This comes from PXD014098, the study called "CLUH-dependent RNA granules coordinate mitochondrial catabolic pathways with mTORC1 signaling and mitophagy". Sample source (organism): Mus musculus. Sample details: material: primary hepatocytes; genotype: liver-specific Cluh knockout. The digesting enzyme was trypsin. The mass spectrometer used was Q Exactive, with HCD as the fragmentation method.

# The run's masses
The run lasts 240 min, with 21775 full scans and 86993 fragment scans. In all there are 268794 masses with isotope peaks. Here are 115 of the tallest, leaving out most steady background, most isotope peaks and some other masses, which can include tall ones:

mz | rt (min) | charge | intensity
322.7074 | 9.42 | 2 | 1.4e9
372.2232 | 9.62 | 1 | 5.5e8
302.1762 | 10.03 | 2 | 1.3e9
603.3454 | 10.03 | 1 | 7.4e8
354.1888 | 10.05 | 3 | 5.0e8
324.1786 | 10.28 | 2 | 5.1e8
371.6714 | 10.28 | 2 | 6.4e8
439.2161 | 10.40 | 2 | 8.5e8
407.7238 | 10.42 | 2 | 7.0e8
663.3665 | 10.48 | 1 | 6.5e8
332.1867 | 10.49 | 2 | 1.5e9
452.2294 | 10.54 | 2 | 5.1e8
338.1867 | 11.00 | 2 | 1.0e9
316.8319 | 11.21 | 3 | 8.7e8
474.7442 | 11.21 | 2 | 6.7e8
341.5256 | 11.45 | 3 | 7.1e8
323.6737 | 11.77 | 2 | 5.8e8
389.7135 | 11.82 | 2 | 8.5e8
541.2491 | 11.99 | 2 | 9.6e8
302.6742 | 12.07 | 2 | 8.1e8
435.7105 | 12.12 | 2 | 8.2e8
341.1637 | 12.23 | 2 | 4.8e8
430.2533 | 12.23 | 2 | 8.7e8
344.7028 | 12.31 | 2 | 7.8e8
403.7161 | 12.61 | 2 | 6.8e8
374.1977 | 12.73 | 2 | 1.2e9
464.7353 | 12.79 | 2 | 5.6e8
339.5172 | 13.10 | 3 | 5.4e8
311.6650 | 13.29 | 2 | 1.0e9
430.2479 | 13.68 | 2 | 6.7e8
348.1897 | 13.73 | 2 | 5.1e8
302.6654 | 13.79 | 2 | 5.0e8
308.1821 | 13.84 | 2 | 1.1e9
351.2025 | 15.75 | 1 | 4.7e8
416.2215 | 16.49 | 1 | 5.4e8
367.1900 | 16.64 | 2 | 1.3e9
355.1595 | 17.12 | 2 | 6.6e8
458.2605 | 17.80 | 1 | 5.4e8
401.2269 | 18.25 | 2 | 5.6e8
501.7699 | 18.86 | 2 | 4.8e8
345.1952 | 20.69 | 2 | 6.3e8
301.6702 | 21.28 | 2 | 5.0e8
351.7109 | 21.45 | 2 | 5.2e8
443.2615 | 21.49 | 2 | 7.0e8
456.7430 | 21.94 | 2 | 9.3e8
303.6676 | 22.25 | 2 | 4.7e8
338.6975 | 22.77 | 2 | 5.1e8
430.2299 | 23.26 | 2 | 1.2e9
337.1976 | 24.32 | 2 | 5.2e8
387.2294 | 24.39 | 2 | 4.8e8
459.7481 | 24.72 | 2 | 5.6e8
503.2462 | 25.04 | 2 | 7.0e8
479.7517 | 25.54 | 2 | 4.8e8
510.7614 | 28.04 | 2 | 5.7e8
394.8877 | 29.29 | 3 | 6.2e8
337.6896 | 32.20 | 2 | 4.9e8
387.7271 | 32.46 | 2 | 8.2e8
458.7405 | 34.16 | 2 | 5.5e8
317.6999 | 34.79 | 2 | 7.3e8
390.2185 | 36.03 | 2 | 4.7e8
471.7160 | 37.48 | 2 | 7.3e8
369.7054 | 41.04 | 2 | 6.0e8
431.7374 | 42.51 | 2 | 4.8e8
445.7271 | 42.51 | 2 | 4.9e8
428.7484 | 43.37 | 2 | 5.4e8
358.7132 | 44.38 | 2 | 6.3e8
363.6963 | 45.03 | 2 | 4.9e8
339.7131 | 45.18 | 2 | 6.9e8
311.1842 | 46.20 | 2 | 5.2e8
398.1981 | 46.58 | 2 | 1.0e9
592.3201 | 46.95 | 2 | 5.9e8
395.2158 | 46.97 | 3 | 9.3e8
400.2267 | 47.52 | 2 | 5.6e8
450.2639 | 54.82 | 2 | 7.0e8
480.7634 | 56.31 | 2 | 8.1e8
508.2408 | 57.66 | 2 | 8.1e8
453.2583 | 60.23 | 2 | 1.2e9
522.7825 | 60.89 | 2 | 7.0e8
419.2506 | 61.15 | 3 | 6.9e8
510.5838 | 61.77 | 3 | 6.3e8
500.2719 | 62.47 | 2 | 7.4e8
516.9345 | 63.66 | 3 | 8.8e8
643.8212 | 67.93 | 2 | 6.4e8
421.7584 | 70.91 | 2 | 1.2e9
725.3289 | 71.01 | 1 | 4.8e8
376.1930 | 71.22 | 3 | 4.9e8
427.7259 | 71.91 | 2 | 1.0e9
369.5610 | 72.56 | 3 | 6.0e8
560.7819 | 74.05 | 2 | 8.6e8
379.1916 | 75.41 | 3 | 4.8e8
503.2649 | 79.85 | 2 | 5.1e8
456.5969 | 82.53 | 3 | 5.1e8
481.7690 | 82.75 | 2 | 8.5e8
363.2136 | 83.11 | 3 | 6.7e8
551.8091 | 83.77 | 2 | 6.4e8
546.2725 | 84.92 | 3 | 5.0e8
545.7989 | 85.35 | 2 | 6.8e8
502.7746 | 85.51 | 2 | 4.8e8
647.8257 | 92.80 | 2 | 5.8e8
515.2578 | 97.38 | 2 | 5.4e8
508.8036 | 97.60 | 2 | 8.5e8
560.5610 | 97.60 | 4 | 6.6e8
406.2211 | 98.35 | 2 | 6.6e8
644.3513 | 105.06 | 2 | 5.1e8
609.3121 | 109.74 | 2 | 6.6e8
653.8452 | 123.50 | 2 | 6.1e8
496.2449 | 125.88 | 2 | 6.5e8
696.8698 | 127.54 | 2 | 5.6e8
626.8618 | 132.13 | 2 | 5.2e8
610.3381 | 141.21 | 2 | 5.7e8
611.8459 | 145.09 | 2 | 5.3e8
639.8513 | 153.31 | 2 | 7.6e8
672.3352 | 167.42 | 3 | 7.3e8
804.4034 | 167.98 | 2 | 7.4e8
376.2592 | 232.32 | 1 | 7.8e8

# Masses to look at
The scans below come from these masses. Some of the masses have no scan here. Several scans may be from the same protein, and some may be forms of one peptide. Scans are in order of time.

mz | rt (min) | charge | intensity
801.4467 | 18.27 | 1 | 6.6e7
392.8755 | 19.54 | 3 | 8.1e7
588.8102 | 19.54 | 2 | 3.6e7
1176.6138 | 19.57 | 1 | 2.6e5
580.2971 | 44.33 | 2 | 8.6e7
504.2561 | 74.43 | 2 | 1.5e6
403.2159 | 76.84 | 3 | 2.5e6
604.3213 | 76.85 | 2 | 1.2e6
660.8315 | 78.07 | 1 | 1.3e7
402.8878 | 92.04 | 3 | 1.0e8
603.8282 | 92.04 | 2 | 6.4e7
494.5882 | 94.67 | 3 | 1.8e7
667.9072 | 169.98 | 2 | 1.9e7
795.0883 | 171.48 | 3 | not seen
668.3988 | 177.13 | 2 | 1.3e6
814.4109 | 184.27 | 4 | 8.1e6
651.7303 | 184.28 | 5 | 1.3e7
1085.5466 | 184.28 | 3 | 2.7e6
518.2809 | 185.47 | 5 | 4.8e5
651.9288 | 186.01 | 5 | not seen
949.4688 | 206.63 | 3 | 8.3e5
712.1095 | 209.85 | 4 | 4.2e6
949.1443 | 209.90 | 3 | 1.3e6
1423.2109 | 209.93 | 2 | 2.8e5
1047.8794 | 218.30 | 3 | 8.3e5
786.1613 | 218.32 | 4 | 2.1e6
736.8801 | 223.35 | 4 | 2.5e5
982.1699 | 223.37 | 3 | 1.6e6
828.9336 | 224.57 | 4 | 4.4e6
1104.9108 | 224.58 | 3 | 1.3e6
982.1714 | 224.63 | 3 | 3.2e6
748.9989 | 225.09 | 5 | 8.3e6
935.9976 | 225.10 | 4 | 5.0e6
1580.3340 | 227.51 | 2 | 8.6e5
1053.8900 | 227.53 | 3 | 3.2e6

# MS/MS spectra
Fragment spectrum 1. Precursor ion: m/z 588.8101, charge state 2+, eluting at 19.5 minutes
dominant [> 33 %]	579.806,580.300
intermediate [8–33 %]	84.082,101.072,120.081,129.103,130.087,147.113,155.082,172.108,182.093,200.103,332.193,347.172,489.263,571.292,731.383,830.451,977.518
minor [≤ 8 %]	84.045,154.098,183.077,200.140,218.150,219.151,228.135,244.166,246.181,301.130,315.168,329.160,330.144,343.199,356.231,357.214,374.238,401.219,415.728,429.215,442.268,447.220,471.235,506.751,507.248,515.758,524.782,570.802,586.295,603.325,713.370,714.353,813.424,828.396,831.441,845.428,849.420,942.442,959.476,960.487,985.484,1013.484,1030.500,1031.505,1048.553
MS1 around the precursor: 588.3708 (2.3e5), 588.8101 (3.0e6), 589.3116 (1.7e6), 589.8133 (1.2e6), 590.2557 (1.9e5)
Best candidate: QAFVQRDNAK (confident, 99%)
From: Electrogenic aspartate/glutamate antiporter SLC25A13, mitochondrial (Slc25a13, Q9QXX4)
Annotation: 84.045 is Imm-Q-NH3, 84.082 is Imm-K-NH3, 101.072 is a1, 120.081 is Imm-F, 129.103 is y1-H2O, 130.087 is y1-NH3, 147.113 is y1, 172.108 is a2, 182.093 is b2-H2O, 183.077 is b2-NH3, 200.103 is b2, 200.140 is y2-H2O, 218.150 is y2, 228.135 is internal VQ, 315.168 is y3-NH3, 329.160 is b3-H2O, 330.144 is b3-NH3, 332.193 is y3, 347.172 is b3, 415.728 is y7++, 429.215 is b4-NH3, 447.220 is y4, 471.235 is b8-H2O++, 489.263 is y8++, 506.751 is b9-H2O++, 507.248 is b9-NH3++, 515.758 is b9++, 524.782 is y9++, 579.806 is p-H2O++, 580.300 is p-NH3++, 586.295 is y5-NH3, 603.325 is y5, 713.370 is b6-NH3, 714.353 is y6-NH3, 731.383 is y6, 813.424 is y7-NH3, 828.396 is b7-NH3, 830.451 is y7, 845.428 is b7, 942.442 is b8-NH3, 959.476 is b8, 960.487 is y8-NH3, 977.518 is y8, 1013.484 is b9-NH3, 1030.500 is b9, 1048.553 is y9

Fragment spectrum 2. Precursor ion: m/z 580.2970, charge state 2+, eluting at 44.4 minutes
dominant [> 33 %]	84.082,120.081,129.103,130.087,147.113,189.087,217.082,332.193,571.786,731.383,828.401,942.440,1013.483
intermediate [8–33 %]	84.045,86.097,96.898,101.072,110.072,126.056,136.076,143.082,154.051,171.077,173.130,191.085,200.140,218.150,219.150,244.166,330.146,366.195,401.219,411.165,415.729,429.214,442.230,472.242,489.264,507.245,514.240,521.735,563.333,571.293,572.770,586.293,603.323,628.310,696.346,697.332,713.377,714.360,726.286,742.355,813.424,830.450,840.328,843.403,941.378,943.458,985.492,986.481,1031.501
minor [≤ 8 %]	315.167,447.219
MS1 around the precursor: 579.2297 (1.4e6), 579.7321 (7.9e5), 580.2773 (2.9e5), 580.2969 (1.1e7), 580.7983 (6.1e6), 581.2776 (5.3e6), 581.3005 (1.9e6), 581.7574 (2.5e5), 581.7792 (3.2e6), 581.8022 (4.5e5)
Compared with scan 1, the neutral mass is about 17.03 Da lighter. Recurring here: scan 1's y2, y3, y4, y5, y6, y7, y7++ and y8++. Moved by the same mass, divided by the ion's charge: scan 1's b3 to 330.146, b7 to 828.401, b8 to 942.440, b9 to 1013.483, b9++ to 507.245.
Best candidate: [Gln->pyro-Glu]-QAFVQRDNAK (confident, 99%)
From: Electrogenic aspartate/glutamate antiporter SLC25A13, mitochondrial (Slc25a13, Q9QXX4)
Annotation: 84.045 is a1, 84.082 is Imm-K-NH3, 101.072 is Imm-Q, 120.081 is Imm-F, 129.103 is y1-H2O, 130.087 is y1-NH3, 147.113 is y1, 200.140 is y2-H2O, 218.150 is y2, 315.167 is y3-NH3, 330.146 is b3, 332.193 is y3, 366.195 is y6++, 401.219 is a4, 415.729 is y7++, 429.214 is b4, 447.219 is y4, 489.264 is y8++, 507.245 is b9++, 514.240 is internal QRDN, 571.293 is p-H2O++, 571.786 is p-NH3++, 586.293 is y5-NH3, 603.323 is y5, 696.346 is b6-NH3, 713.377 is b6, 714.360 is y6-NH3, 731.383 is y6, 813.424 is y7-NH3, 828.401 is b7, 830.450 is y7, 942.440 is b8, 985.492 is a9, 1013.483 is b9

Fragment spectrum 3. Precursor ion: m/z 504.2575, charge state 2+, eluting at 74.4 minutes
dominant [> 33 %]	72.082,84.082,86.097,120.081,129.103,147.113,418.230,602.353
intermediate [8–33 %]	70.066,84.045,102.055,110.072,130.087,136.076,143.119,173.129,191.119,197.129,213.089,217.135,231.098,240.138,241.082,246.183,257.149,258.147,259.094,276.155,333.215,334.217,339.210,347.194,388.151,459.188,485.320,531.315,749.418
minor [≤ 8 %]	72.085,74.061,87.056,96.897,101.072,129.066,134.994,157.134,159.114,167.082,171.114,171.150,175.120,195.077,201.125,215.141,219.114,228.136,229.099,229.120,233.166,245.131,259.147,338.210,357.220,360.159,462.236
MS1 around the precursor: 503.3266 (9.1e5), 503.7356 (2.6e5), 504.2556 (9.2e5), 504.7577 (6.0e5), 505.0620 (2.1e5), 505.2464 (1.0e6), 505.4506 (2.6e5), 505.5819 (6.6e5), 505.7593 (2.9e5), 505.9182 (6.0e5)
Best candidate: EEFALAAQ[Deamidated]K (confident, 99%)
From: Electrogenic aspartate/glutamate antiporter SLC25A13, mitochondrial (Slc25a13, Q9QXX4)
Annotation: 84.045 is Imm-E-H2O, 84.082 is Imm-K-NH3, 86.097 is Imm-L/I, 102.055 is a1, 120.081 is Imm-F, 129.103 is y1-H2O, 130.087 is y1-NH3, 147.113 is y1, 191.119 is internal FA-CO, 219.114 is internal FA, 231.098 is a2, 241.082 is b2-H2O, 258.147 is y2-H2O, 259.094 is b2, 276.155 is y2, 347.194 is y3, 388.151 is b3-H2O, 418.230 is y4, 459.188 is b4-H2O, 531.315 is y5, 602.353 is y6, 749.418 is y7

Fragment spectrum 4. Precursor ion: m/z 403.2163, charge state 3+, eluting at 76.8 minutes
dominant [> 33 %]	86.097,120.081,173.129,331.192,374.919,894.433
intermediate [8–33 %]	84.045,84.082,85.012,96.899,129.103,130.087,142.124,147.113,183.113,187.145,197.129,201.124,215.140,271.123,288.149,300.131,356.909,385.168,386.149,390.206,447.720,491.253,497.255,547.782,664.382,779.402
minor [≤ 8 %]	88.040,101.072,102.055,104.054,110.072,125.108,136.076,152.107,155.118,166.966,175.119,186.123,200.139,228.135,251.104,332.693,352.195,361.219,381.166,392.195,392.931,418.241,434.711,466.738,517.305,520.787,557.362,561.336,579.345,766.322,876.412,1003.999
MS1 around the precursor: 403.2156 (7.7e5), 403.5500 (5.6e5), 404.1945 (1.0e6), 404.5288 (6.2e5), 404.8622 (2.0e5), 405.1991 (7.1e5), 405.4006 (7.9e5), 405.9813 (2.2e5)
Best candidate: LTVN[Deamidated]DFVRDK (confident, 99%)
From: Electrogenic aspartate/glutamate antiporter SLC25A13, mitochondrial (Slc25a13, Q9QXX4) (or a close relative)
Annotation: 84.082 is Imm-K-NH3, 86.097 is Imm-L/I, 88.040 is Imm-D, 120.081 is Imm-F, 129.103 is y1-H2O, 130.087 is y1-NH3, 147.113 is y1, 173.129 is internal TV-CO, 183.113 is internal TV-H2O, 187.145 is a2, 197.129 is b2-H2O, 201.124 is internal TV, 215.140 is b2, 332.693 is y5++, 390.206 is y6++, 418.241 is y3, 447.720 is y7++, 497.255 is y8++, 517.305 is y4, 547.782 is y9++, 664.382 is y5, 779.402 is y6, 894.433 is y7

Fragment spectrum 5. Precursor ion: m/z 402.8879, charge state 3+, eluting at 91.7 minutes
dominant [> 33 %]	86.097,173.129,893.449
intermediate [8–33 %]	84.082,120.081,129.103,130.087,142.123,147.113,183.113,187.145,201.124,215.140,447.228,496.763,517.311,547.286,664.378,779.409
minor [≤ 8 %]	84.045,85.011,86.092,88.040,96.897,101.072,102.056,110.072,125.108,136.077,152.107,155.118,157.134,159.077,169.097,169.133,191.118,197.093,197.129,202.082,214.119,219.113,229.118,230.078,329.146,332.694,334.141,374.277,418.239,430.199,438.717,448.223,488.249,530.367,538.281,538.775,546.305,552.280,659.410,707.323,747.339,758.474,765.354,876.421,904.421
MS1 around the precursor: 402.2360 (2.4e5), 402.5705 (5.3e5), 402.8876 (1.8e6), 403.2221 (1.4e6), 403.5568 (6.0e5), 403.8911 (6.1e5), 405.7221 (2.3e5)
Against scan 4, this peptide measures about 0.99 Da lighter. Recurring here: that scan's b2, y1, y3, y4, y5, y5++ and y6. Shifted by that mass, divided by the ion's charge: that scan's y7 to 893.449, y7++ to 447.228, y8++ to 496.763, y9++ to 547.286.
Best candidate: LTVNDFVRDK (confident, 99%)
From: Electrogenic aspartate/glutamate antiporter SLC25A13, mitochondrial (Slc25a13, Q9QXX4) (or a close relative)
Annotation: 84.082 is Imm-K-NH3, 86.097 is Imm-L/I, 88.040 is Imm-D, 120.081 is Imm-F, 129.103 is y1-H2O, 130.087 is y1-NH3, 147.113 is y1, 173.129 is internal TV-CO, 183.113 is internal TV-H2O, 187.145 is a2, 197.129 is b2-H2O, 201.124 is internal TV, 202.082 is internal ND-CO, 214.119 is internal VN, 215.140 is b2, 230.078 is internal ND, 329.146 is internal VND, 332.694 is y5++, 418.239 is y3, 438.717 is y7-NH3++, 447.228 is y7++, 488.249 is y8-NH3++, 496.763 is y8++, 517.311 is y4, 538.281 is y9-H2O++, 538.775 is y9-NH3++, 547.286 is y9++, 664.378 is y5, 779.409 is y6, 876.421 is y7-NH3, 893.449 is y7

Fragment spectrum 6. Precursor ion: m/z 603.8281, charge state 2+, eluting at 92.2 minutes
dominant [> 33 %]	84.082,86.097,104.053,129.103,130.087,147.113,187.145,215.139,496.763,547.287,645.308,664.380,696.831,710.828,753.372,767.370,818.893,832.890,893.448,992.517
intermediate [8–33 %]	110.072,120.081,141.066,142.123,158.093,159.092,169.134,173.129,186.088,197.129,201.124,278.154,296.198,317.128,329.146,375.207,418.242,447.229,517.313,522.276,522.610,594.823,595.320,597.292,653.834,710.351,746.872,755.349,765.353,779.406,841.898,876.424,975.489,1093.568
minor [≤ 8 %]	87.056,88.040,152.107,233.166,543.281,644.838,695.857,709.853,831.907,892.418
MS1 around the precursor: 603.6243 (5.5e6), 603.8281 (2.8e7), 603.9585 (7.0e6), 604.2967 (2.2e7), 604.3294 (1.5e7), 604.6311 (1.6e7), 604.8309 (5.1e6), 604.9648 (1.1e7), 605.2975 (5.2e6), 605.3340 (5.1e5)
The same neutral mass as scan 5, at another charge and at about the same time. The peaks in common include scan 5's y3, y4, y5, y6, y7, y7++, y8++ and y9++.
Best candidate: LTVNDFVRDK (confident, 99%)
From: Electrogenic aspartate/glutamate antiporter SLC25A13, mitochondrial (Slc25a13, Q9QXX4) (or a close relative)
Annotation: 84.082 is Imm-K-NH3, 86.097 is Imm-L/I, 87.056 is Imm-N, 88.040 is Imm-D, 120.081 is Imm-F, 129.103 is y1-H2O, 130.087 is y1-NH3, 147.113 is y1, 173.129 is internal TV-CO, 187.145 is a2, 197.129 is b2-H2O, 201.124 is internal TV, 215.139 is b2, 296.198 is b3-H2O, 329.146 is internal VND, 418.242 is y3, 447.229 is y7++, 496.763 is y8++, 517.313 is y4, 543.281 is b5, 547.287 is y9++, 594.823 is p-H2O++, 595.320 is p-NH3++, 664.380 is y5, 779.406 is y6, 876.424 is y7-NH3, 893.448 is y7, 975.489 is y8-NH3, 992.517 is y8, 1093.568 is y9

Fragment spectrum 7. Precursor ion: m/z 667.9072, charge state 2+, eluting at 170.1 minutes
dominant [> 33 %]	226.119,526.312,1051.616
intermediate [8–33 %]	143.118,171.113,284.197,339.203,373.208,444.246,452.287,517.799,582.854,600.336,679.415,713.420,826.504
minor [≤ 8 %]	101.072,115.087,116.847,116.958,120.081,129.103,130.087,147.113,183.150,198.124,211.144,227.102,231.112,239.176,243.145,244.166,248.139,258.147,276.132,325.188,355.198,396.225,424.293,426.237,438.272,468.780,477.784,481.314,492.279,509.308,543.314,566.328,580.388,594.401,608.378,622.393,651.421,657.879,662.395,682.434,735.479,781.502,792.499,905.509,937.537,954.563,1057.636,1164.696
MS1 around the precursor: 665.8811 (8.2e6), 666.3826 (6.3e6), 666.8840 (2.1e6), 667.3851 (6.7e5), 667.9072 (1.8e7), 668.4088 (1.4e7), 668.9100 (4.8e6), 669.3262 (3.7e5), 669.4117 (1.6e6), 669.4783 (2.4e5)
Best candidate: GLIPQLIGVAPEK (tentative, 50%); else GLLPQLLGVAPEK (tentative, 50%)
Leucine and isoleucine cannot be told apart here.
From: Electrogenic aspartate/glutamate antiporter SLC25A13, mitochondrial (Slc25a13, Q9QXX4) (or a close relative)
Annotation (top candidate): 101.072 is Imm-Q, 129.103 is y1-H2O, 130.087 is y1-NH3, 143.118 is a2, 147.113 is y1, 171.113 is b2, 183.150 is internal IP-CO, 198.124 is internal PQ-CO, 211.144 is internal IP, 226.119 is internal PQ, 227.102 is internal PE, 258.147 is y2-H2O, 284.197 is b3, 325.188 is internal GVAP, 339.203 is internal IPQ, 355.198 is y3-H2O, 373.208 is y3, 426.237 is y4-H2O, 444.246 is y4, 452.287 is internal LIPQ, 468.780 is y9-H2O++, 477.784 is y9++, 481.314 is a5, 492.279 is b5-NH3, 509.308 is b5, 517.799 is y10-NH3++, 526.312 is y10++, 543.314 is y5, 582.854 is y11++, 594.401 is a6, 600.336 is y6, 608.378 is internal PQLIGV, 622.393 is b6, 713.420 is y7, 735.479 is b7, 792.499 is b8, 826.504 is y8, 937.537 is y9-NH3, 954.563 is y9, 1051.616 is y10, 1164.696 is y11

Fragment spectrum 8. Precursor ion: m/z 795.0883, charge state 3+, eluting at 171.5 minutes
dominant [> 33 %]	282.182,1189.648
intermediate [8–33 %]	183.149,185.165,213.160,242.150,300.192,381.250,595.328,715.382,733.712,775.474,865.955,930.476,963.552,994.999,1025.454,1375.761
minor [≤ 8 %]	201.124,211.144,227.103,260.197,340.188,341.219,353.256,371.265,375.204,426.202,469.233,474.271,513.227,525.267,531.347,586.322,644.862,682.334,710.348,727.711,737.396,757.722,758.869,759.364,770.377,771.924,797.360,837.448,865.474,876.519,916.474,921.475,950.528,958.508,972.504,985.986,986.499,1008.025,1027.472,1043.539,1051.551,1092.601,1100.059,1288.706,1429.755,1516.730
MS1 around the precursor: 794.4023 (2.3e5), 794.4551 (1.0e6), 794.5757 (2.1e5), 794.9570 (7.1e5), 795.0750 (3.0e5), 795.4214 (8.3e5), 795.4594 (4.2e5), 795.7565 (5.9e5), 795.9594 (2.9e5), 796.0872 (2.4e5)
Best candidate: IAPLEEGMLPFNLAEAQRQQK (confident, 99%)
From: Electrogenic aspartate/glutamate antiporter SLC25A13, mitochondrial (Slc25a13, Q9QXX4)
Annotation: 282.182 is b3, 340.188 is internal PLE, 375.204 is internal FNL, 469.233 is internal PLEE, 715.382 is y12++, 733.712 is y19+++, 771.924 is y13++, 837.448 is y14++, 865.955 is y15++, 921.475 is y16-H2O++, 930.476 is y16++, 958.508 is y8, 985.986 is y17-H2O++, 994.999 is y17++, 1051.551 is b10, 1100.059 is y19++, 1429.755 is y12

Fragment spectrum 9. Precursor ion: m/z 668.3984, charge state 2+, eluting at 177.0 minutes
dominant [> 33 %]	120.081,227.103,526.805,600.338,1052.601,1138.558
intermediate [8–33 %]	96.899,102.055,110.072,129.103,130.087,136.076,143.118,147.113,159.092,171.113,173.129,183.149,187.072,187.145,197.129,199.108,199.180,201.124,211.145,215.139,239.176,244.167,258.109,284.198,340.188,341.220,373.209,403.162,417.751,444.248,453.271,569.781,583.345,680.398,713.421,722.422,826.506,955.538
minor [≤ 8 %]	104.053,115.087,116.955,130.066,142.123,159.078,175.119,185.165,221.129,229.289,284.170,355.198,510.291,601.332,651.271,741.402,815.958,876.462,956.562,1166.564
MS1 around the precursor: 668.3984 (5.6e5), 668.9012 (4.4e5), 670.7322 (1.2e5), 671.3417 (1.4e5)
Best candidate: GLLPQ[Deamidated]LLGVAPEK (fairly confident, 90%); else GLIPQ[Deamidated]LIGVAPEK (doubtful, 10%)
Leucine and isoleucine cannot be told apart here.
From: Electrogenic aspartate/glutamate antiporter SLC25A13, mitochondrial (Slc25a13, Q9QXX4) (or a close relative)
Annotation (top candidate): 102.055 is Imm-E, 129.103 is y1-H2O, 130.087 is y1-NH3, 143.118 is a2, 147.113 is y1, 171.113 is b2, 183.149 is internal LP-CO, 199.108 is internal PQ[Deamidated]-CO, 211.145 is internal LP, 227.103 is internal PQ[Deamidated], 284.198 is b3, 340.188 is internal LPQ[Deamidated], 341.220 is internal LGVA, 355.198 is y3-H2O, 373.209 is y3, 444.248 is y4, 453.271 is internal LLPQ[Deamidated], 510.291 is b5, 526.805 is y10++, 583.345 is y11++, 600.338 is y6, 713.421 is y7, 826.506 is y8, 1052.601 is y10

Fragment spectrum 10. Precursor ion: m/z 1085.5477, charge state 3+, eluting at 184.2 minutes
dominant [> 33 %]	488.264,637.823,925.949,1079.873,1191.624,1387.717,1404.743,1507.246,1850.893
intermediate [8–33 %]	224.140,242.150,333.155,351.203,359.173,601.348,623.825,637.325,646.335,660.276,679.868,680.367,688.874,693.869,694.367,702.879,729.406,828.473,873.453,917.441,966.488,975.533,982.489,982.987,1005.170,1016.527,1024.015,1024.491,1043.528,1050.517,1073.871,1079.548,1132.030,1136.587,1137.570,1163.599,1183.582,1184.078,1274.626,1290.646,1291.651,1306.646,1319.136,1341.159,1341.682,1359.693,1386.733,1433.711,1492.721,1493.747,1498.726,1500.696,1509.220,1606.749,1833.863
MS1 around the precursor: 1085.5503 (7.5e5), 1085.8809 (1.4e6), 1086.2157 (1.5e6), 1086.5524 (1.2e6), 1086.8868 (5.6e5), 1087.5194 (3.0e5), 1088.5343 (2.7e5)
Best candidate: QIFGQTTIHQHIPFNWDSEFVQLHFGK (confident, 99%)
From: Electrogenic aspartate/glutamate antiporter SLC25A13, mitochondrial (Slc25a13, Q9QXX4)
Annotation: 224.140 is b2-H2O, 242.150 is b2, 333.155 is internal FGQ, 351.203 is y3, 359.173 is internal PFN, 488.264 is y4, 601.348 is y5, 637.325 is b11-H2O++, 637.823 is b11-NH3++, 646.335 is b11++, 660.276 is internal PFNWD, 693.869 is b12-H2O++, 694.367 is b12-NH3++, 702.879 is b12++, 729.406 is y6, 828.473 is y7, 873.453 is b15-NH3++, 917.441 is y15-NH3++, 925.949 is y15++, 966.488 is b16-NH3++, 975.533 is y8, 982.489 is y16++, 982.987 is y16++ isotope, 1005.170 is y25+++, 1079.548 is p-H2O+++, 1079.873 is p-NH3+++, 1132.030 is b19-NH3++, 1136.587 is b10-H2O, 1137.570 is b10-NH3, 1183.582 is y19++, 1184.078 is y19++ isotope, 1191.624 is y10, 1274.626 is b11-NH3, 1290.646 is y21++, 1291.651 is b11, 1306.646 is y11, 1319.136 is b22-NH3++, 1341.159 is y22++, 1386.733 is b12-H2O, 1387.717 is b12-NH3, 1404.743 is b12, 1433.711 is y24++, 1492.721 is y12, 1498.726 is y25-NH3++, 1507.246 is y25++, 1606.749 is y13, 1833.863 is y15-NH3, 1850.893 is y15

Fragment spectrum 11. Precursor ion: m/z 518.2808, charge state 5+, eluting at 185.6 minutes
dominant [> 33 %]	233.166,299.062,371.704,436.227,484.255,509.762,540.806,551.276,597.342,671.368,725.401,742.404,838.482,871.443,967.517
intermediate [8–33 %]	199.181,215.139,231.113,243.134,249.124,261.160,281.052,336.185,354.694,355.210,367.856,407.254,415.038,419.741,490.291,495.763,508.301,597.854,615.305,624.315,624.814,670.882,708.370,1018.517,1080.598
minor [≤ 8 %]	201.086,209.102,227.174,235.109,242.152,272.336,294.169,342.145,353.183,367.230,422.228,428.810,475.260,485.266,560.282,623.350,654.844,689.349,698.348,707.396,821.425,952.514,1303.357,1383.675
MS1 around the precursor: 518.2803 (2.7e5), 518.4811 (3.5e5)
Best candidate: RHLTYAEFTQFLLEIQLEHAK (confident, 99%)
From: Electrogenic aspartate/glutamate antiporter SLC25A13, mitochondrial (Slc25a13, Q9QXX4)
Annotation: 199.181 is internal LL-CO, 201.086 is internal AE, 209.102 is internal HA, 215.139 is internal LT, 227.174 is internal LL, 231.113 is internal FT-H2O, 233.166 is internal FL-CO, 235.109 is internal YA, 242.152 is internal IQ, 243.134 is internal LE, 249.124 is internal FT, 261.160 is internal FL, 294.169 is b2, 336.185 is b5++, 354.694 is y6-NH3++, 355.210 is y3, 371.704 is b6++, 407.254 is b3, 419.741 is y7++, 436.227 is b7++, 475.260 is y8-H2O++, 484.255 is y4, 490.291 is b4-H2O, 508.301 is b4, 509.762 is b8++, 540.806 is y9++, 551.276 is b9-H2O++, 560.282 is b9++, 597.342 is y5, 615.305 is b10-H2O++, 624.315 is b10++, 624.814 is b10++ isotope, 670.882 is y11++, 671.368 is b5, 707.396 is y6-H2O, 708.370 is y6-NH3, 725.401 is y6, 742.404 is b6, 838.482 is y7, 871.443 is b7, 967.517 is y8, 1018.517 is b8, 1080.598 is y9

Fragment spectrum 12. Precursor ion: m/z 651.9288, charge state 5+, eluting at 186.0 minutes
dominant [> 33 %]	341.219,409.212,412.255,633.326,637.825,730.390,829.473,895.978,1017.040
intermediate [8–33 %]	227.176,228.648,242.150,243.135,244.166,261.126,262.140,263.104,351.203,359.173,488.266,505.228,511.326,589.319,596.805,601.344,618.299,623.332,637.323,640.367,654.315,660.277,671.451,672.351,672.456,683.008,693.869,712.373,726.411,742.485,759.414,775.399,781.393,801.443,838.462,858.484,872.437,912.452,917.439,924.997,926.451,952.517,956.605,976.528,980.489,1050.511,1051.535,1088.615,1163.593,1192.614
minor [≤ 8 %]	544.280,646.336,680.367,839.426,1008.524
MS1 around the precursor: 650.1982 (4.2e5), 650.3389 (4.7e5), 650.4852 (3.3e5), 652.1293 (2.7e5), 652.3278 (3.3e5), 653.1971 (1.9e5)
Compared with scan 10, this peptide measures about 0.99 Da heavier. Recurring here: that scan's b2, b11++, y3, y4 and y5. Shifted by that mass, divided by the ion's charge: scan 10's y6 to 730.390, y8 to 976.528, y10 to 1192.614, y15++ to 926.451.
Best candidate: QIFGQTTIHQHIPFNWDSEFVQ[Deamidated]LHFGK (fairly confident, 90%)
From: Electrogenic aspartate/glutamate antiporter SLC25A13, mitochondrial (Slc25a13, Q9QXX4)
Annotation: 242.150 is b2, 351.203 is y3, 359.173 is internal PFN, 488.266 is y4, 505.228 is internal EFVQ[Deamidated], 544.280 is y9-H2O++, 596.805 is y10++, 601.344 is y5, 637.323 is b11-H2O++, 637.825 is b11-NH3++, 646.336 is b11++, 654.315 is y11++, 660.277 is internal PFNWD, 693.869 is b12-H2O++, 730.390 is y6, 872.437 is b8-NH3, 917.439 is y15-H2O++, 926.451 is y15++, 976.528 is y8, 1008.524 is b9-H2O, 1192.614 is y10

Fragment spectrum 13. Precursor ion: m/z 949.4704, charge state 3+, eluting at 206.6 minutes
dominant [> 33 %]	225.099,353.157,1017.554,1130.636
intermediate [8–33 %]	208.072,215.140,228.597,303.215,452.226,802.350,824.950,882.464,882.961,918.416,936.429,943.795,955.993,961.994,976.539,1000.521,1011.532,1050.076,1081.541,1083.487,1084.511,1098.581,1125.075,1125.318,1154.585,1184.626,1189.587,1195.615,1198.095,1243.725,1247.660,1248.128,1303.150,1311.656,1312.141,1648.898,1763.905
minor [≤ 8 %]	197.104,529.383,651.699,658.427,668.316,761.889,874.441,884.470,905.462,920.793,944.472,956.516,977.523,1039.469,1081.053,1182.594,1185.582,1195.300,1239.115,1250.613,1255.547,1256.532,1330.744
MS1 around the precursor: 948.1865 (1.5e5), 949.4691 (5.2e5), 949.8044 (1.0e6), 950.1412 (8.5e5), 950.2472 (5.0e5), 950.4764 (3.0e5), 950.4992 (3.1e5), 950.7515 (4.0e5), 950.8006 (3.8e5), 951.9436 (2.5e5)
Best candidate: SHQVSFSYFN[Deamidated]GFNSLLNNMELIRK (confident, 99%)
From: Electrogenic aspartate/glutamate antiporter SLC25A13, mitochondrial (Slc25a13, Q9QXX4)
Annotation: 197.104 is a2, 225.099 is b2, 303.215 is y2, 353.157 is b3, 452.226 is b4, 529.383 is y4, 658.427 is y5, 668.316 is b6-H2O, 802.350 is b14++, 824.950 is y14++, 882.464 is y15++, 882.961 is y15++ isotope, 918.416 is b8-H2O, 936.429 is b8, 943.795 is p-NH3+++, 955.993 is y16++, 1000.521 is y8-NH3, 1017.554 is y8, 1081.053 is y18++, 1083.487 is b9, 1130.636 is y9, 1154.585 is y19++, 1189.587 is y20-NH3++, 1198.095 is y20++, 1239.115 is y21-NH3++, 1243.725 is y10, 1255.547 is b11, 1303.150 is y22-NH3++, 1311.656 is y22++, 1330.744 is y11, 1648.898 is y14, 1763.905 is y15

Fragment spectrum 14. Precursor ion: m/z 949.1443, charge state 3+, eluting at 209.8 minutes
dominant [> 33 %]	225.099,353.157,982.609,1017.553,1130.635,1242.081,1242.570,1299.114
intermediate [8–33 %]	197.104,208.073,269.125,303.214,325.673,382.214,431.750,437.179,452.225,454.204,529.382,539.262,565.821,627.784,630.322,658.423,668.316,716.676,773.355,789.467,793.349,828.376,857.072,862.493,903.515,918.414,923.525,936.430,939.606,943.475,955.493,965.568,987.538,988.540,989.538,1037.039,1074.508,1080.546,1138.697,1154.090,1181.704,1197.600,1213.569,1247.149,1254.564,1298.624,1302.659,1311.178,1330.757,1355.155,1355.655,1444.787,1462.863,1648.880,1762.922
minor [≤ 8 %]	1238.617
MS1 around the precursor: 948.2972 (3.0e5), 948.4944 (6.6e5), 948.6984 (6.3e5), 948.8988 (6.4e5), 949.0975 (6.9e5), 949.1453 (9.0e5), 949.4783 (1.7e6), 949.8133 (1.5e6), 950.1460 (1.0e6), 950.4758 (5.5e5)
Relative to scan 13, the neutral mass is about 0.98 Da lighter. Recurring here: scan 13's b8, y2, y4, y5, y8, y9, y11 and y14. Moved by the same mass, divided by the ion's charge: that scan's b11 to 1254.564, y15 to 1762.922, y16++ to 955.493, y18++ to 1080.546, y19++ to 1154.090.
Best candidate: SHQVSFSYFNGFNSLLNNMELIRK (confident, 99%)
From: Electrogenic aspartate/glutamate antiporter SLC25A13, mitochondrial (Slc25a13, Q9QXX4)
Annotation: 197.104 is a2, 225.099 is b2, 303.214 is y2, 353.157 is b3, 452.225 is b4, 529.382 is y4, 539.262 is b5, 565.821 is y9++, 627.784 is b11++, 658.423 is y5, 668.316 is b6-H2O, 773.355 is b7, 789.467 is y6, 793.349 is b14-NH3++, 903.515 is y7, 918.414 is b8-H2O, 936.430 is b8, 943.475 is p-NH3+++, 955.493 is y16++, 1017.553 is y8, 1037.039 is y17++, 1080.546 is y18++, 1130.635 is y9, 1154.090 is y19++, 1197.600 is y20++, 1238.617 is y21-NH3++, 1247.149 is y21++, 1254.564 is b11, 1302.659 is y22-NH3++, 1311.178 is y22++, 1330.757 is y11, 1444.787 is y12, 1648.880 is y14, 1762.922 is y15

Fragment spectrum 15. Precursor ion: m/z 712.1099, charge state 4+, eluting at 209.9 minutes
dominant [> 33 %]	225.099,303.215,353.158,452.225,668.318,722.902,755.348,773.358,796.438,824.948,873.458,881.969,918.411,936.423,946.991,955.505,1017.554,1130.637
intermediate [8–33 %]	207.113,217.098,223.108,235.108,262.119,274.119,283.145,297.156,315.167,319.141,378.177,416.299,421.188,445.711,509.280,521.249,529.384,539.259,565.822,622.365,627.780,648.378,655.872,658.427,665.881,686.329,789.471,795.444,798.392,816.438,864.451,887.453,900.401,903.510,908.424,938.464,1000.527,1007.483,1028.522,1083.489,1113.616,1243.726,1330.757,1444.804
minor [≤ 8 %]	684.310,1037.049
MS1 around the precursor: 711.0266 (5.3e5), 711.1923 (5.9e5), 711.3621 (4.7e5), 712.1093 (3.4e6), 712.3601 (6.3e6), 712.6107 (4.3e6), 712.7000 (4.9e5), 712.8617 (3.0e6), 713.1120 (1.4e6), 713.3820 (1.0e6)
The same neutral mass as scan 14, at another charge and at about the same time. The peaks in common include that scan's y6, y7, y8, y9, y9++, y11, y12 and y16++.
Best candidate: SHQVSFSYFNGFNSLLNNMELIRK (confident, 99%)
From: Electrogenic aspartate/glutamate antiporter SLC25A13, mitochondrial (Slc25a13, Q9QXX4)
Annotation: 207.113 is internal SF-CO, 217.098 is internal SF-H2O, 225.099 is b2, 235.108 is internal SF, 262.119 is internal FN, 297.156 is internal QVS-H2O, 303.215 is y2, 315.167 is internal QVS, 319.141 is internal FNG, 353.158 is b3, 378.177 is b7-H2O++, 416.299 is y3, 452.225 is b4, 509.280 is y8++, 521.249 is b5-H2O, 529.384 is y4, 539.259 is b5, 565.822 is y9++, 622.365 is y10++, 627.780 is b11++, 658.427 is y5, 665.881 is y11++, 668.318 is b6-H2O, 686.329 is b6, 722.902 is y12++, 755.348 is b7-H2O, 773.358 is b7, 789.471 is y6, 796.438 is y13++, 816.438 is y14-NH3++, 824.948 is y14++, 873.458 is y15-NH3++, 881.969 is y15++, 903.510 is y7, 908.424 is a8, 918.411 is b8-H2O, 936.423 is b8, 946.991 is y16-NH3++, 955.505 is y16++, 1000.527 is y8-NH3, 1017.554 is y8, 1028.522 is y17-NH3++, 1083.489 is b9, 1113.616 is y9-NH3, 1130.637 is y9, 1243.726 is y10, 1330.757 is y11, 1444.804 is y12

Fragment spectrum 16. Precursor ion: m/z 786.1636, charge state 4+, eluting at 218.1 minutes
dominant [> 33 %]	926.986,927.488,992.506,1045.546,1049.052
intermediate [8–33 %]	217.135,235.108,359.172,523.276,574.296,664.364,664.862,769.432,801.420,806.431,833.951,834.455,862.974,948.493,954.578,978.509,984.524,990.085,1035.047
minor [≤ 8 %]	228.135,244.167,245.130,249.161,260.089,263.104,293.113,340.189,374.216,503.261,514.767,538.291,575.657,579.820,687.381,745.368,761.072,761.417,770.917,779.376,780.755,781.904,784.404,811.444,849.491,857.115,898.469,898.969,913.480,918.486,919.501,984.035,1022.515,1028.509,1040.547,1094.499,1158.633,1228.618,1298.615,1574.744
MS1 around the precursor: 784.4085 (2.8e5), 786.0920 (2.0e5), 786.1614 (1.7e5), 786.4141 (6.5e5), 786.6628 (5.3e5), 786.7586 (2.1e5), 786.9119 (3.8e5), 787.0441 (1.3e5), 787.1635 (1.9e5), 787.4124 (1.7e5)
Best candidate: GRMTLADIERIAPLEEGMLPFNLAEAQR (confident, 99%)
From: Electrogenic aspartate/glutamate antiporter SLC25A13, mitochondrial (Slc25a13, Q9QXX4)
Annotation: 217.135 is internal PF-CO, 228.135 is internal NL, 245.130 is internal PF, 340.189 is internal PLE, 359.172 is internal PFN, 374.216 is y3, 503.261 is y4, 514.767 is y9-NH3++, 523.276 is y9++, 574.296 is y5, 579.820 is y10++, 664.364 is b12++, 664.862 is b12++ isotope, 687.381 is y6, 745.368 is b7, 769.432 is b14++, 781.904 is p-NH3++++, 784.404 is y7-NH3, 801.420 is y7, 833.951 is b15++, 834.455 is b15++ isotope, 898.469 is b16++, 898.969 is b16++ isotope, 926.986 is b17++, 927.488 is b17++ isotope, 948.493 is y8, 992.506 is b18++, 1045.546 is y9, 1049.052 is b19++, 1158.633 is y10

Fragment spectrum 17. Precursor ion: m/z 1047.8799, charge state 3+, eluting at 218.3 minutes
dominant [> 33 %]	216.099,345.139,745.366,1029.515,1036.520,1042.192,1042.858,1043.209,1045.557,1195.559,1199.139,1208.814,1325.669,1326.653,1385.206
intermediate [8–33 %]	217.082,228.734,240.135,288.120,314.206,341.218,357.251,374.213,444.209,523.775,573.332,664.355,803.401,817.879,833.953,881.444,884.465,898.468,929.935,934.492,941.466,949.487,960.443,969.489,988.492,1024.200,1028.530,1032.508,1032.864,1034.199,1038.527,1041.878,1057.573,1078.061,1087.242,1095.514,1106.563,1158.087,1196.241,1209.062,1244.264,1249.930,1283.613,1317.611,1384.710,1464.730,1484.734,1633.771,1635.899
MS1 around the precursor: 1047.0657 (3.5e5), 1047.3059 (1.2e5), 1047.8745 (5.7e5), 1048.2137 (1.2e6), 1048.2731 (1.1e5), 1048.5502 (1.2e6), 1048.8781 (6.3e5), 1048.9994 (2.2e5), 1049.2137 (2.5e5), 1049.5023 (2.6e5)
Same neutral mass as scan 16, at another charge and at about the same time. The peaks in common include scan 16's b7, b12++, b15++, b16++, y3 and y9.
Best candidate: GRMTLADIERIAPLEEGMLPFNLAEAQR (fairly confident, 90%)
From: Electrogenic aspartate/glutamate antiporter SLC25A13, mitochondrial (Slc25a13, Q9QXX4)
Annotation: 374.213 is y3, 664.355 is b12++, 745.366 is b7, 833.953 is b15++, 898.468 is b16++, 969.489 is b9-H2O, 1028.530 is y9-NH3, 1041.878 is p-H2O+++, 1042.192 is p-NH3+++, 1045.557 is y9, 1078.061 is y19++, 1199.139 is y21++, 1384.710 is b25++, 1385.206 is b25++ isotope, 1464.730 is y26++

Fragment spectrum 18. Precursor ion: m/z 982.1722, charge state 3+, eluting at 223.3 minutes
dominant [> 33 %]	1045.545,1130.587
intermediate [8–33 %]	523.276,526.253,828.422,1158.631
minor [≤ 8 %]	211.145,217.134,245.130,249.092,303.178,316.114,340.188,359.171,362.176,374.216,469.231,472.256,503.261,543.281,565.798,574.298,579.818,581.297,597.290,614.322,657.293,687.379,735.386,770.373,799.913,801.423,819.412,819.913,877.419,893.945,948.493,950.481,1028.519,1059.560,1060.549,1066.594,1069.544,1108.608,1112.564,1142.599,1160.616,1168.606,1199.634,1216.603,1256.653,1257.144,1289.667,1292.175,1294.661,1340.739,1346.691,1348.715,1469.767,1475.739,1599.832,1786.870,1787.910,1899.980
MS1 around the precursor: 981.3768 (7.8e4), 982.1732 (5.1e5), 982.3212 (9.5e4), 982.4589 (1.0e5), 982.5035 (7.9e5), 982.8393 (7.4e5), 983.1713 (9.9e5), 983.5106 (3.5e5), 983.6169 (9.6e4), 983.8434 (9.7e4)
Relative to scan 17, the neutral mass is about 197.12 Da lighter. Recurring here: scan 17's y3 and y9. Shifted by that mass, divided by the ion's charge: scan 17's b12++ to 565.798 (b10++ here), b15++ to 735.386 (b13++ here), b16++ to 799.913 (b14++ here).
Best candidate: M[Oxidation]TLADIERIAPLEEGMLPFNLAEAQR (confident, 99%)
From: Electrogenic aspartate/glutamate antiporter SLC25A13, mitochondrial (Slc25a13, Q9QXX4)
Annotation: 211.145 is internal PL, 217.134 is internal PF-CO, 245.130 is internal PF, 249.092 is b2, 303.178 is y2, 316.114 is internal EEG, 340.188 is internal PLE, 359.171 is internal PFN, 362.176 is b3, 374.216 is y3, 469.231 is internal PLEE, 472.256 is internal LPFN, 503.261 is y4, 523.276 is y9++, 526.253 is internal PLEEG, 565.798 is b10++, 574.298 is y5, 579.818 is y10++, 614.322 is b11++, 657.293 is internal PLEEGM, 687.379 is y6, 735.386 is b13++, 799.913 is b14++, 801.423 is y7, 819.412 is b15-H2O++, 819.913 is b15-NH3++, 828.422 is b15++, 893.945 is b16++, 948.493 is y8, 950.481 is b17++, 1028.519 is y9-NH3, 1045.545 is y9, 1059.560 is b9, 1066.594 is b10-CH4SO, 1069.544 is y19-NH3++, 1112.564 is b10-H2O, 1130.587 is b10, 1142.599 is y20++, 1158.631 is y10, 1256.653 is y22++, 1257.144 is y22++ isotope, 1289.667 is y11, 1292.175 is y23++, 1340.739 is b12, 1346.691 is y12, 1348.715 is y24++, 1469.767 is b13, 1475.739 is y13, 1786.870 is b16, 1899.980 is b17

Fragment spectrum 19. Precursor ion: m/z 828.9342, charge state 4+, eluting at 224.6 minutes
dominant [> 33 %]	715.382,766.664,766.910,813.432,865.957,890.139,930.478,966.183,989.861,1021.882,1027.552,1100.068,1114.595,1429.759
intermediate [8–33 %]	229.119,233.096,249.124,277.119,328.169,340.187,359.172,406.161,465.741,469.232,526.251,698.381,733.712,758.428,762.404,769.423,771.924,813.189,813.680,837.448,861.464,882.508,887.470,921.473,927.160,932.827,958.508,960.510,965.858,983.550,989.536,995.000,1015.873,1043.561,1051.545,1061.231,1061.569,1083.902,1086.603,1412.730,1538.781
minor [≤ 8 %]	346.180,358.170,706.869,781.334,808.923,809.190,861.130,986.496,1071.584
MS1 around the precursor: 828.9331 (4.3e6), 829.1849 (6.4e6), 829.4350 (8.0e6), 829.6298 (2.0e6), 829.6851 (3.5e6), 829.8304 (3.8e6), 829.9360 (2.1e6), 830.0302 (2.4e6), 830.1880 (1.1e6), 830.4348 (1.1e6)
Relative to scan 8, this peptide measures about 929.46 Da heavier. Recurring here: that scan's y12, y12++, y13++, y14++, y15++, y17++, y19++ and y19+++.
Best candidate: MTLADIERIAPLEEGMLPFNLAEAQRQQK (confident, 99%)
From: Electrogenic aspartate/glutamate antiporter SLC25A13, mitochondrial (Slc25a13, Q9QXX4)
Annotation: 229.119 is internal DI, 233.096 is b2, 328.169 is b3-H2O, 340.187 is internal PLE, 346.180 is b3, 359.172 is internal PFN, 465.741 is b8++, 469.232 is internal PLEE, 526.251 is internal PLEEG, 706.869 is y12-NH3++, 715.382 is y12++, 733.712 is y19+++, 758.428 is y6, 771.924 is y13++, 837.448 is y14++, 865.957 is y15++, 887.470 is y7, 890.139 is y23+++, 921.473 is y16-H2O++, 930.478 is b8, 958.508 is y8, 966.183 is y25+++, 986.496 is y17-NH3++, 989.861 is y26+++, 995.000 is y17++, 1027.552 is y27+++, 1043.561 is b9, 1051.545 is y18++, 1061.231 is y28+++, 1061.569 is y28+++ isotope, 1071.584 is y9, 1086.603 is a10, 1100.068 is y19++, 1114.595 is b10, 1412.730 is y12-NH3, 1429.759 is y12

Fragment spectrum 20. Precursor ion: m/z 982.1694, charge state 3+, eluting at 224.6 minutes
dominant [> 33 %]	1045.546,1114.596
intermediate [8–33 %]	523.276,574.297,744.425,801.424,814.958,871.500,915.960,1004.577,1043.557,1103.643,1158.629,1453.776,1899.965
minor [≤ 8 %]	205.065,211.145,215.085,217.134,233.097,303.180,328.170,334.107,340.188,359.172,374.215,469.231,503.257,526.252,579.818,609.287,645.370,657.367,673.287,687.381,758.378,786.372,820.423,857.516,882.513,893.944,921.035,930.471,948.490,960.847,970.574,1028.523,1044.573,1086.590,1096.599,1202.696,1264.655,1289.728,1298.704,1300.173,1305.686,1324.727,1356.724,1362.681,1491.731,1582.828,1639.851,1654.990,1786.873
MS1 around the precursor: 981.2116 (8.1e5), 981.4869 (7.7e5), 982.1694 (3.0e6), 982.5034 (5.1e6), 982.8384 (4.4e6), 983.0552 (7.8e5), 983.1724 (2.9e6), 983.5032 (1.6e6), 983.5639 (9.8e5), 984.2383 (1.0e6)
Same precursor as scan 18. A modification may sit on another residue here, which would move the fragments between the two sites. The peaks in common include scan 18's y5, y6, y7, y8, y9, y9++, y10 and y10++.
Best candidate: MTLADIERIAPLEEGM[Oxidation]LPFNLAEAQR (confident, 99%)
From: Electrogenic aspartate/glutamate antiporter SLC25A13, mitochondrial (Slc25a13, Q9QXX4)
Annotation: 205.065 is internal GM[Oxidation], 211.145 is internal PL, 215.085 is b2-H2O, 233.097 is b2, 303.180 is y2, 328.170 is b3-H2O, 334.107 is internal EGM[Oxidation], 340.188 is internal PLE, 359.172 is internal PFN, 374.215 is y3, 469.231 is internal PLEE, 503.257 is y4, 523.276 is y9++, 526.252 is internal PLEEG, 574.297 is y5, 579.818 is y10++, 673.287 is internal PLEEGM[Oxidation], 687.381 is y6, 801.424 is y7, 820.423 is b15++, 893.944 is b16++, 915.960 is y16++, 930.471 is b8, 948.490 is y8, 1028.523 is y9-NH3, 1043.557 is b9, 1045.546 is y9, 1096.599 is b10-H2O, 1114.596 is b10, 1158.629 is y10, 1264.655 is y22++, 1300.173 is y23++, 1324.727 is b12, 1356.724 is y24++, 1362.681 is y12, 1453.776 is b13, 1491.731 is y13, 1582.828 is b14, 1639.851 is b15, 1786.873 is b16, 1899.965 is b17

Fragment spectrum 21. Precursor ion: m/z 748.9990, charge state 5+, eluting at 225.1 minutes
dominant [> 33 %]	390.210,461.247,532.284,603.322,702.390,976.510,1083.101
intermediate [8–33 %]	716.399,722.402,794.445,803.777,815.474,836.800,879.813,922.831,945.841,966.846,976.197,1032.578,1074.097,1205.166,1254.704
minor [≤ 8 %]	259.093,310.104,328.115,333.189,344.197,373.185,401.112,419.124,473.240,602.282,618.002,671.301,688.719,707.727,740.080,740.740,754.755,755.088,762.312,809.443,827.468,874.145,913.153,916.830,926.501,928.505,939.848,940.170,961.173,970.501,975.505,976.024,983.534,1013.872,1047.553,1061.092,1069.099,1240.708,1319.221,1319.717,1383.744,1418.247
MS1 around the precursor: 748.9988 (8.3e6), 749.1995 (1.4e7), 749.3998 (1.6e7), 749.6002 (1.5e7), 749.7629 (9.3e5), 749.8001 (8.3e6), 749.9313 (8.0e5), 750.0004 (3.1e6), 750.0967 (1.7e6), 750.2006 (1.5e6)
Best candidate: VSAIDFRDIMVTIRPHVLTPFVEEC[Carbamidomethyl]LVAAAGGTR (confident, 99%)
From: Electrogenic aspartate/glutamate antiporter SLC25A13, mitochondrial (Slc25a13, Q9QXX4)
Annotation: 259.093 is internal EE, 333.189 is y3, 344.197 is internal PFV, 373.185 is y4-NH3, 390.210 is y4, 401.112 is internal EEC[Carbamidomethyl]-H2O, 419.124 is internal EEC[Carbamidomethyl], 461.247 is y5, 473.240 is internal PFVE, 532.284 is y6, 602.282 is internal PFVEE, 603.322 is y7, 618.002 is b16+++, 688.719 is b18+++, 702.390 is y8, 722.402 is b19+++, 754.755 is b20+++, 755.088 is b20+++ isotope, 762.312 is internal PFVEEC[Carbamidomethyl], 803.777 is b21+++, 809.443 is b14++, 815.474 is y9, 836.800 is b22+++, 879.813 is b23+++, 922.831 is b24+++, 926.501 is b16++, 975.505 is y10, 1013.872 is b26+++, 1032.578 is b18++, 1074.097 is b19-H2O++, 1083.101 is b19++, 1205.166 is b21++, 1254.704 is b22++, 1319.221 is b23++, 1319.717 is b23++ isotope, 1383.744 is b24++

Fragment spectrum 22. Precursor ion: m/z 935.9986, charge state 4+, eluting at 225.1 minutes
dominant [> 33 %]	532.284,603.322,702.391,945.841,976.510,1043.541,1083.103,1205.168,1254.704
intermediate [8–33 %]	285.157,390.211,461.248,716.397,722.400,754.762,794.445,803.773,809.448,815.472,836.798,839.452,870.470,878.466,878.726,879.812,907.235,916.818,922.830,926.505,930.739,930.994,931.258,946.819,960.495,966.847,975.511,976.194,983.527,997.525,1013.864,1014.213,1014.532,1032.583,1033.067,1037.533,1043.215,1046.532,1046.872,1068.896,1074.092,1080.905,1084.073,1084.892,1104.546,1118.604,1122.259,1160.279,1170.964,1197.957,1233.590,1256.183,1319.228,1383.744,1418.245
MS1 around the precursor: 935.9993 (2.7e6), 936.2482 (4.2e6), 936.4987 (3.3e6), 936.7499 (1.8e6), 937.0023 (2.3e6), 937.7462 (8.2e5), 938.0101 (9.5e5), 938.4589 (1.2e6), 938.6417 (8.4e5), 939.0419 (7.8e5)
The same neutral mass as scan 21, in a different charge state and at about the same time. Shared peaks include scan 21's b26+++, y4, y5, y6, y7, y8, y9 and y10.
Best candidate: VSAIDFRDIMVTIRPHVLTPFVEEC[Carbamidomethyl]LVAAAGGTR (fairly confident, 90%)
From: Electrogenic aspartate/glutamate antiporter SLC25A13, mitochondrial (Slc25a13, Q9QXX4)
Annotation: 390.211 is y4, 461.248 is y5, 532.284 is y6, 603.322 is y7, 702.391 is y8, 722.400 is b19+++, 754.762 is b20+++, 803.773 is b21+++, 809.448 is b14++, 815.472 is y9, 836.798 is b22+++, 879.812 is b23+++, 922.830 is b24+++, 926.505 is b16++, 975.511 is y10, 1013.864 is b26+++, 1032.583 is b18++, 1046.872 is b27+++, 1074.092 is b19-H2O++, 1083.103 is b19++, 1104.546 is y11, 1205.168 is b21++, 1233.590 is y12, 1254.704 is b22++, 1319.228 is b23++, 1383.744 is b24++

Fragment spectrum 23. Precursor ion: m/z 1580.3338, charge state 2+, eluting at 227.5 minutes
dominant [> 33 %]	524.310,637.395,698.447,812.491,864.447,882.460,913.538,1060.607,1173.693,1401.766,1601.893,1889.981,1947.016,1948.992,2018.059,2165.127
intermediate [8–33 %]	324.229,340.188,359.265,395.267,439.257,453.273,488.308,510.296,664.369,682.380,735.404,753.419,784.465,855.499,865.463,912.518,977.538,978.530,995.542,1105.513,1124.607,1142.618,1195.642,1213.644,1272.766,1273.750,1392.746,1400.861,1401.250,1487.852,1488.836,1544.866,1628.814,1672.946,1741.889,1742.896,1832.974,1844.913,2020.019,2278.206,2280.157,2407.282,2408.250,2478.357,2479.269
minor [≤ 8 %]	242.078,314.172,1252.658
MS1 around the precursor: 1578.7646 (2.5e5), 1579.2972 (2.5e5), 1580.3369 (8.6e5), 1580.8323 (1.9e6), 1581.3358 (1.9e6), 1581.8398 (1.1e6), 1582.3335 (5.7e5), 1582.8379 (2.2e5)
Best candidate: DGSVPLLAEIFAGGC[Carbamidomethyl]AGGSQVIFTNPLEIVK (fairly confident, 90%)
From: Electrogenic aspartate/glutamate antiporter SLC25A13, mitochondrial (Slc25a13, Q9QXX4)
Annotation: 242.078 is b3-H2O, 314.172 is internal LAE, 324.229 is internal PLL, 340.188 is internal PLE, 359.265 is y3, 395.267 is internal PLLA, 453.273 is internal PLEI, 488.308 is y4, 524.310 is internal PLLAE, 637.395 is internal PLLAEI, 664.369 is b7-H2O, 682.380 is b7, 698.447 is y6, 735.404 is b8-H2O, 753.419 is b8, 812.491 is y7, 864.447 is b9-H2O, 882.460 is b9, 913.538 is y8, 977.538 is b10-H2O, 995.542 is b10, 1060.607 is y9, 1124.607 is b11-H2O, 1142.618 is b11, 1173.693 is y10, 1195.642 is b12-H2O, 1213.644 is b12, 1252.658 is b13-H2O, 1272.766 is y11, 1392.746 is y27-NH3++, 1401.250 is y27++, 1487.852 is y13, 1544.866 is y14, 1601.893 is y15, 1672.946 is y16, 1832.974 is y17, 1889.981 is y18, 1947.016 is y19, 2018.059 is y20, 2165.127 is y21, 2278.206 is y22

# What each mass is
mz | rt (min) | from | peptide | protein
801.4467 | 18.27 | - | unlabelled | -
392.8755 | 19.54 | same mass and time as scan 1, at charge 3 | QAFVQRDNAK | Slc25a13
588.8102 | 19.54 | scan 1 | QAFVQRDNAK | Slc25a13
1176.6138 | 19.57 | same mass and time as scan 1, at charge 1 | QAFVQRDNAK | Slc25a13
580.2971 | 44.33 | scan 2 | [Gln->pyro-Glu]-QAFVQRDNAK | Slc25a13
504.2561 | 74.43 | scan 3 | EEFALAAQ[Deamidated]K | Slc25a13
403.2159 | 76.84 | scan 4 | LTVN[Deamidated]DFVRDK | Slc25a13 (or a close relative)
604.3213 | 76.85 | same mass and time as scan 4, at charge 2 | LTVN[Deamidated]DFVRDK | Slc25a13 (or a close relative)
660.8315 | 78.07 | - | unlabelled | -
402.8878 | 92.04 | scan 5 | LTVNDFVRDK | Slc25a13 (or a close relative)
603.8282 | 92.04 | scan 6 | LTVNDFVRDK | Slc25a13 (or a close relative)
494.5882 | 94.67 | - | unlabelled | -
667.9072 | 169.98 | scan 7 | GLIPQLIGVAPEK (I or L uncertain) | Slc25a13 (or a close relative)
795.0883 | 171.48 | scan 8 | IAPLEEGMLPFNLAEAQRQQK | Slc25a13
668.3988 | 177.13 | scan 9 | GLLPQ[Deamidated]LLGVAPEK | Slc25a13 (or a close relative)
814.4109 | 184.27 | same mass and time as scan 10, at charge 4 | QIFGQTTIHQHIPFNWDSEFVQLHFGK | Slc25a13
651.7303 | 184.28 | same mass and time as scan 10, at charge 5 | QIFGQTTIHQHIPFNWDSEFVQLHFGK | Slc25a13
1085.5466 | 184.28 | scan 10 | QIFGQTTIHQHIPFNWDSEFVQLHFGK | Slc25a13
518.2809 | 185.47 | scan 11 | RHLTYAEFTQFLLEIQLEHAK | Slc25a13
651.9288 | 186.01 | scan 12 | QIFGQTTIHQHIPFNWDSEFVQ[Deamidated]LHFGK | Slc25a13
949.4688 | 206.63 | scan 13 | SHQVSFSYFN[Deamidated]GFNSLLNNMELIRK | Slc25a13
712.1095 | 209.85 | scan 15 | SHQVSFSYFNGFNSLLNNMELIRK | Slc25a13
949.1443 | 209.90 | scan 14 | SHQVSFSYFNGFNSLLNNMELIRK | Slc25a13
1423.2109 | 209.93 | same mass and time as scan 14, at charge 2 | SHQVSFSYFNGFNSLLNNMELIRK | Slc25a13
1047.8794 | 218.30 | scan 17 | GRMTLADIERIAPLEEGMLPFNLAEAQR | Slc25a13
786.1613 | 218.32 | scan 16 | GRMTLADIERIAPLEEGMLPFNLAEAQR | Slc25a13
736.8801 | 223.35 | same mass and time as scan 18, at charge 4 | M[Oxidation]TLADIERIAPLEEGMLPFNLAEAQR | Slc25a13
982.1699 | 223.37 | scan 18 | M[Oxidation]TLADIERIAPLEEGMLPFNLAEAQR | Slc25a13
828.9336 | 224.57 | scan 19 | MTLADIERIAPLEEGMLPFNLAEAQRQQK | Slc25a13
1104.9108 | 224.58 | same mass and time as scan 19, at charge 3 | MTLADIERIAPLEEGMLPFNLAEAQRQQK | Slc25a13
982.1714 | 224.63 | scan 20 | MTLADIERIAPLEEGM[Oxidation]LPFNLAEAQR | Slc25a13
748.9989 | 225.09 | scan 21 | VSAIDFRDIMVTIRPHVLTPFVEEC[Carbamidomethyl]LVAAAGGTR | Slc25a13
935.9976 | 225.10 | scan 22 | VSAIDFRDIMVTIRPHVLTPFVEEC[Carbamidomethyl]LVAAAGGTR | Slc25a13
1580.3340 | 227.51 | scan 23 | DGSVPLLAEIFAGGC[Carbamidomethyl]AGGSQVIFTNPLEIVK | Slc25a13
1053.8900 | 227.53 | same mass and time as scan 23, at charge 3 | DGSVPLLAEIFAGGC[Carbamidomethyl]AGGSQVIFTNPLEIVK | Slc25a13

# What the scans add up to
- Scans 1, 2, 3, 4, 5, 6, 7, 8, 9, 10, 11, 12, 13, 14, 15, 16, 17, 18, 19, 20, 21, 22 and 23: 14 peptides of Electrogenic aspartate/glutamate antiporter SLC25A13, mitochondrial (Slc25a13, Q9QXX4). These scans cover residues 114-140, 144-174, 178-235, 252-260, 283-313, 394-406, 410-419 and 424-454 of its 676 residues. 3 of the peptides could also come from a close relative.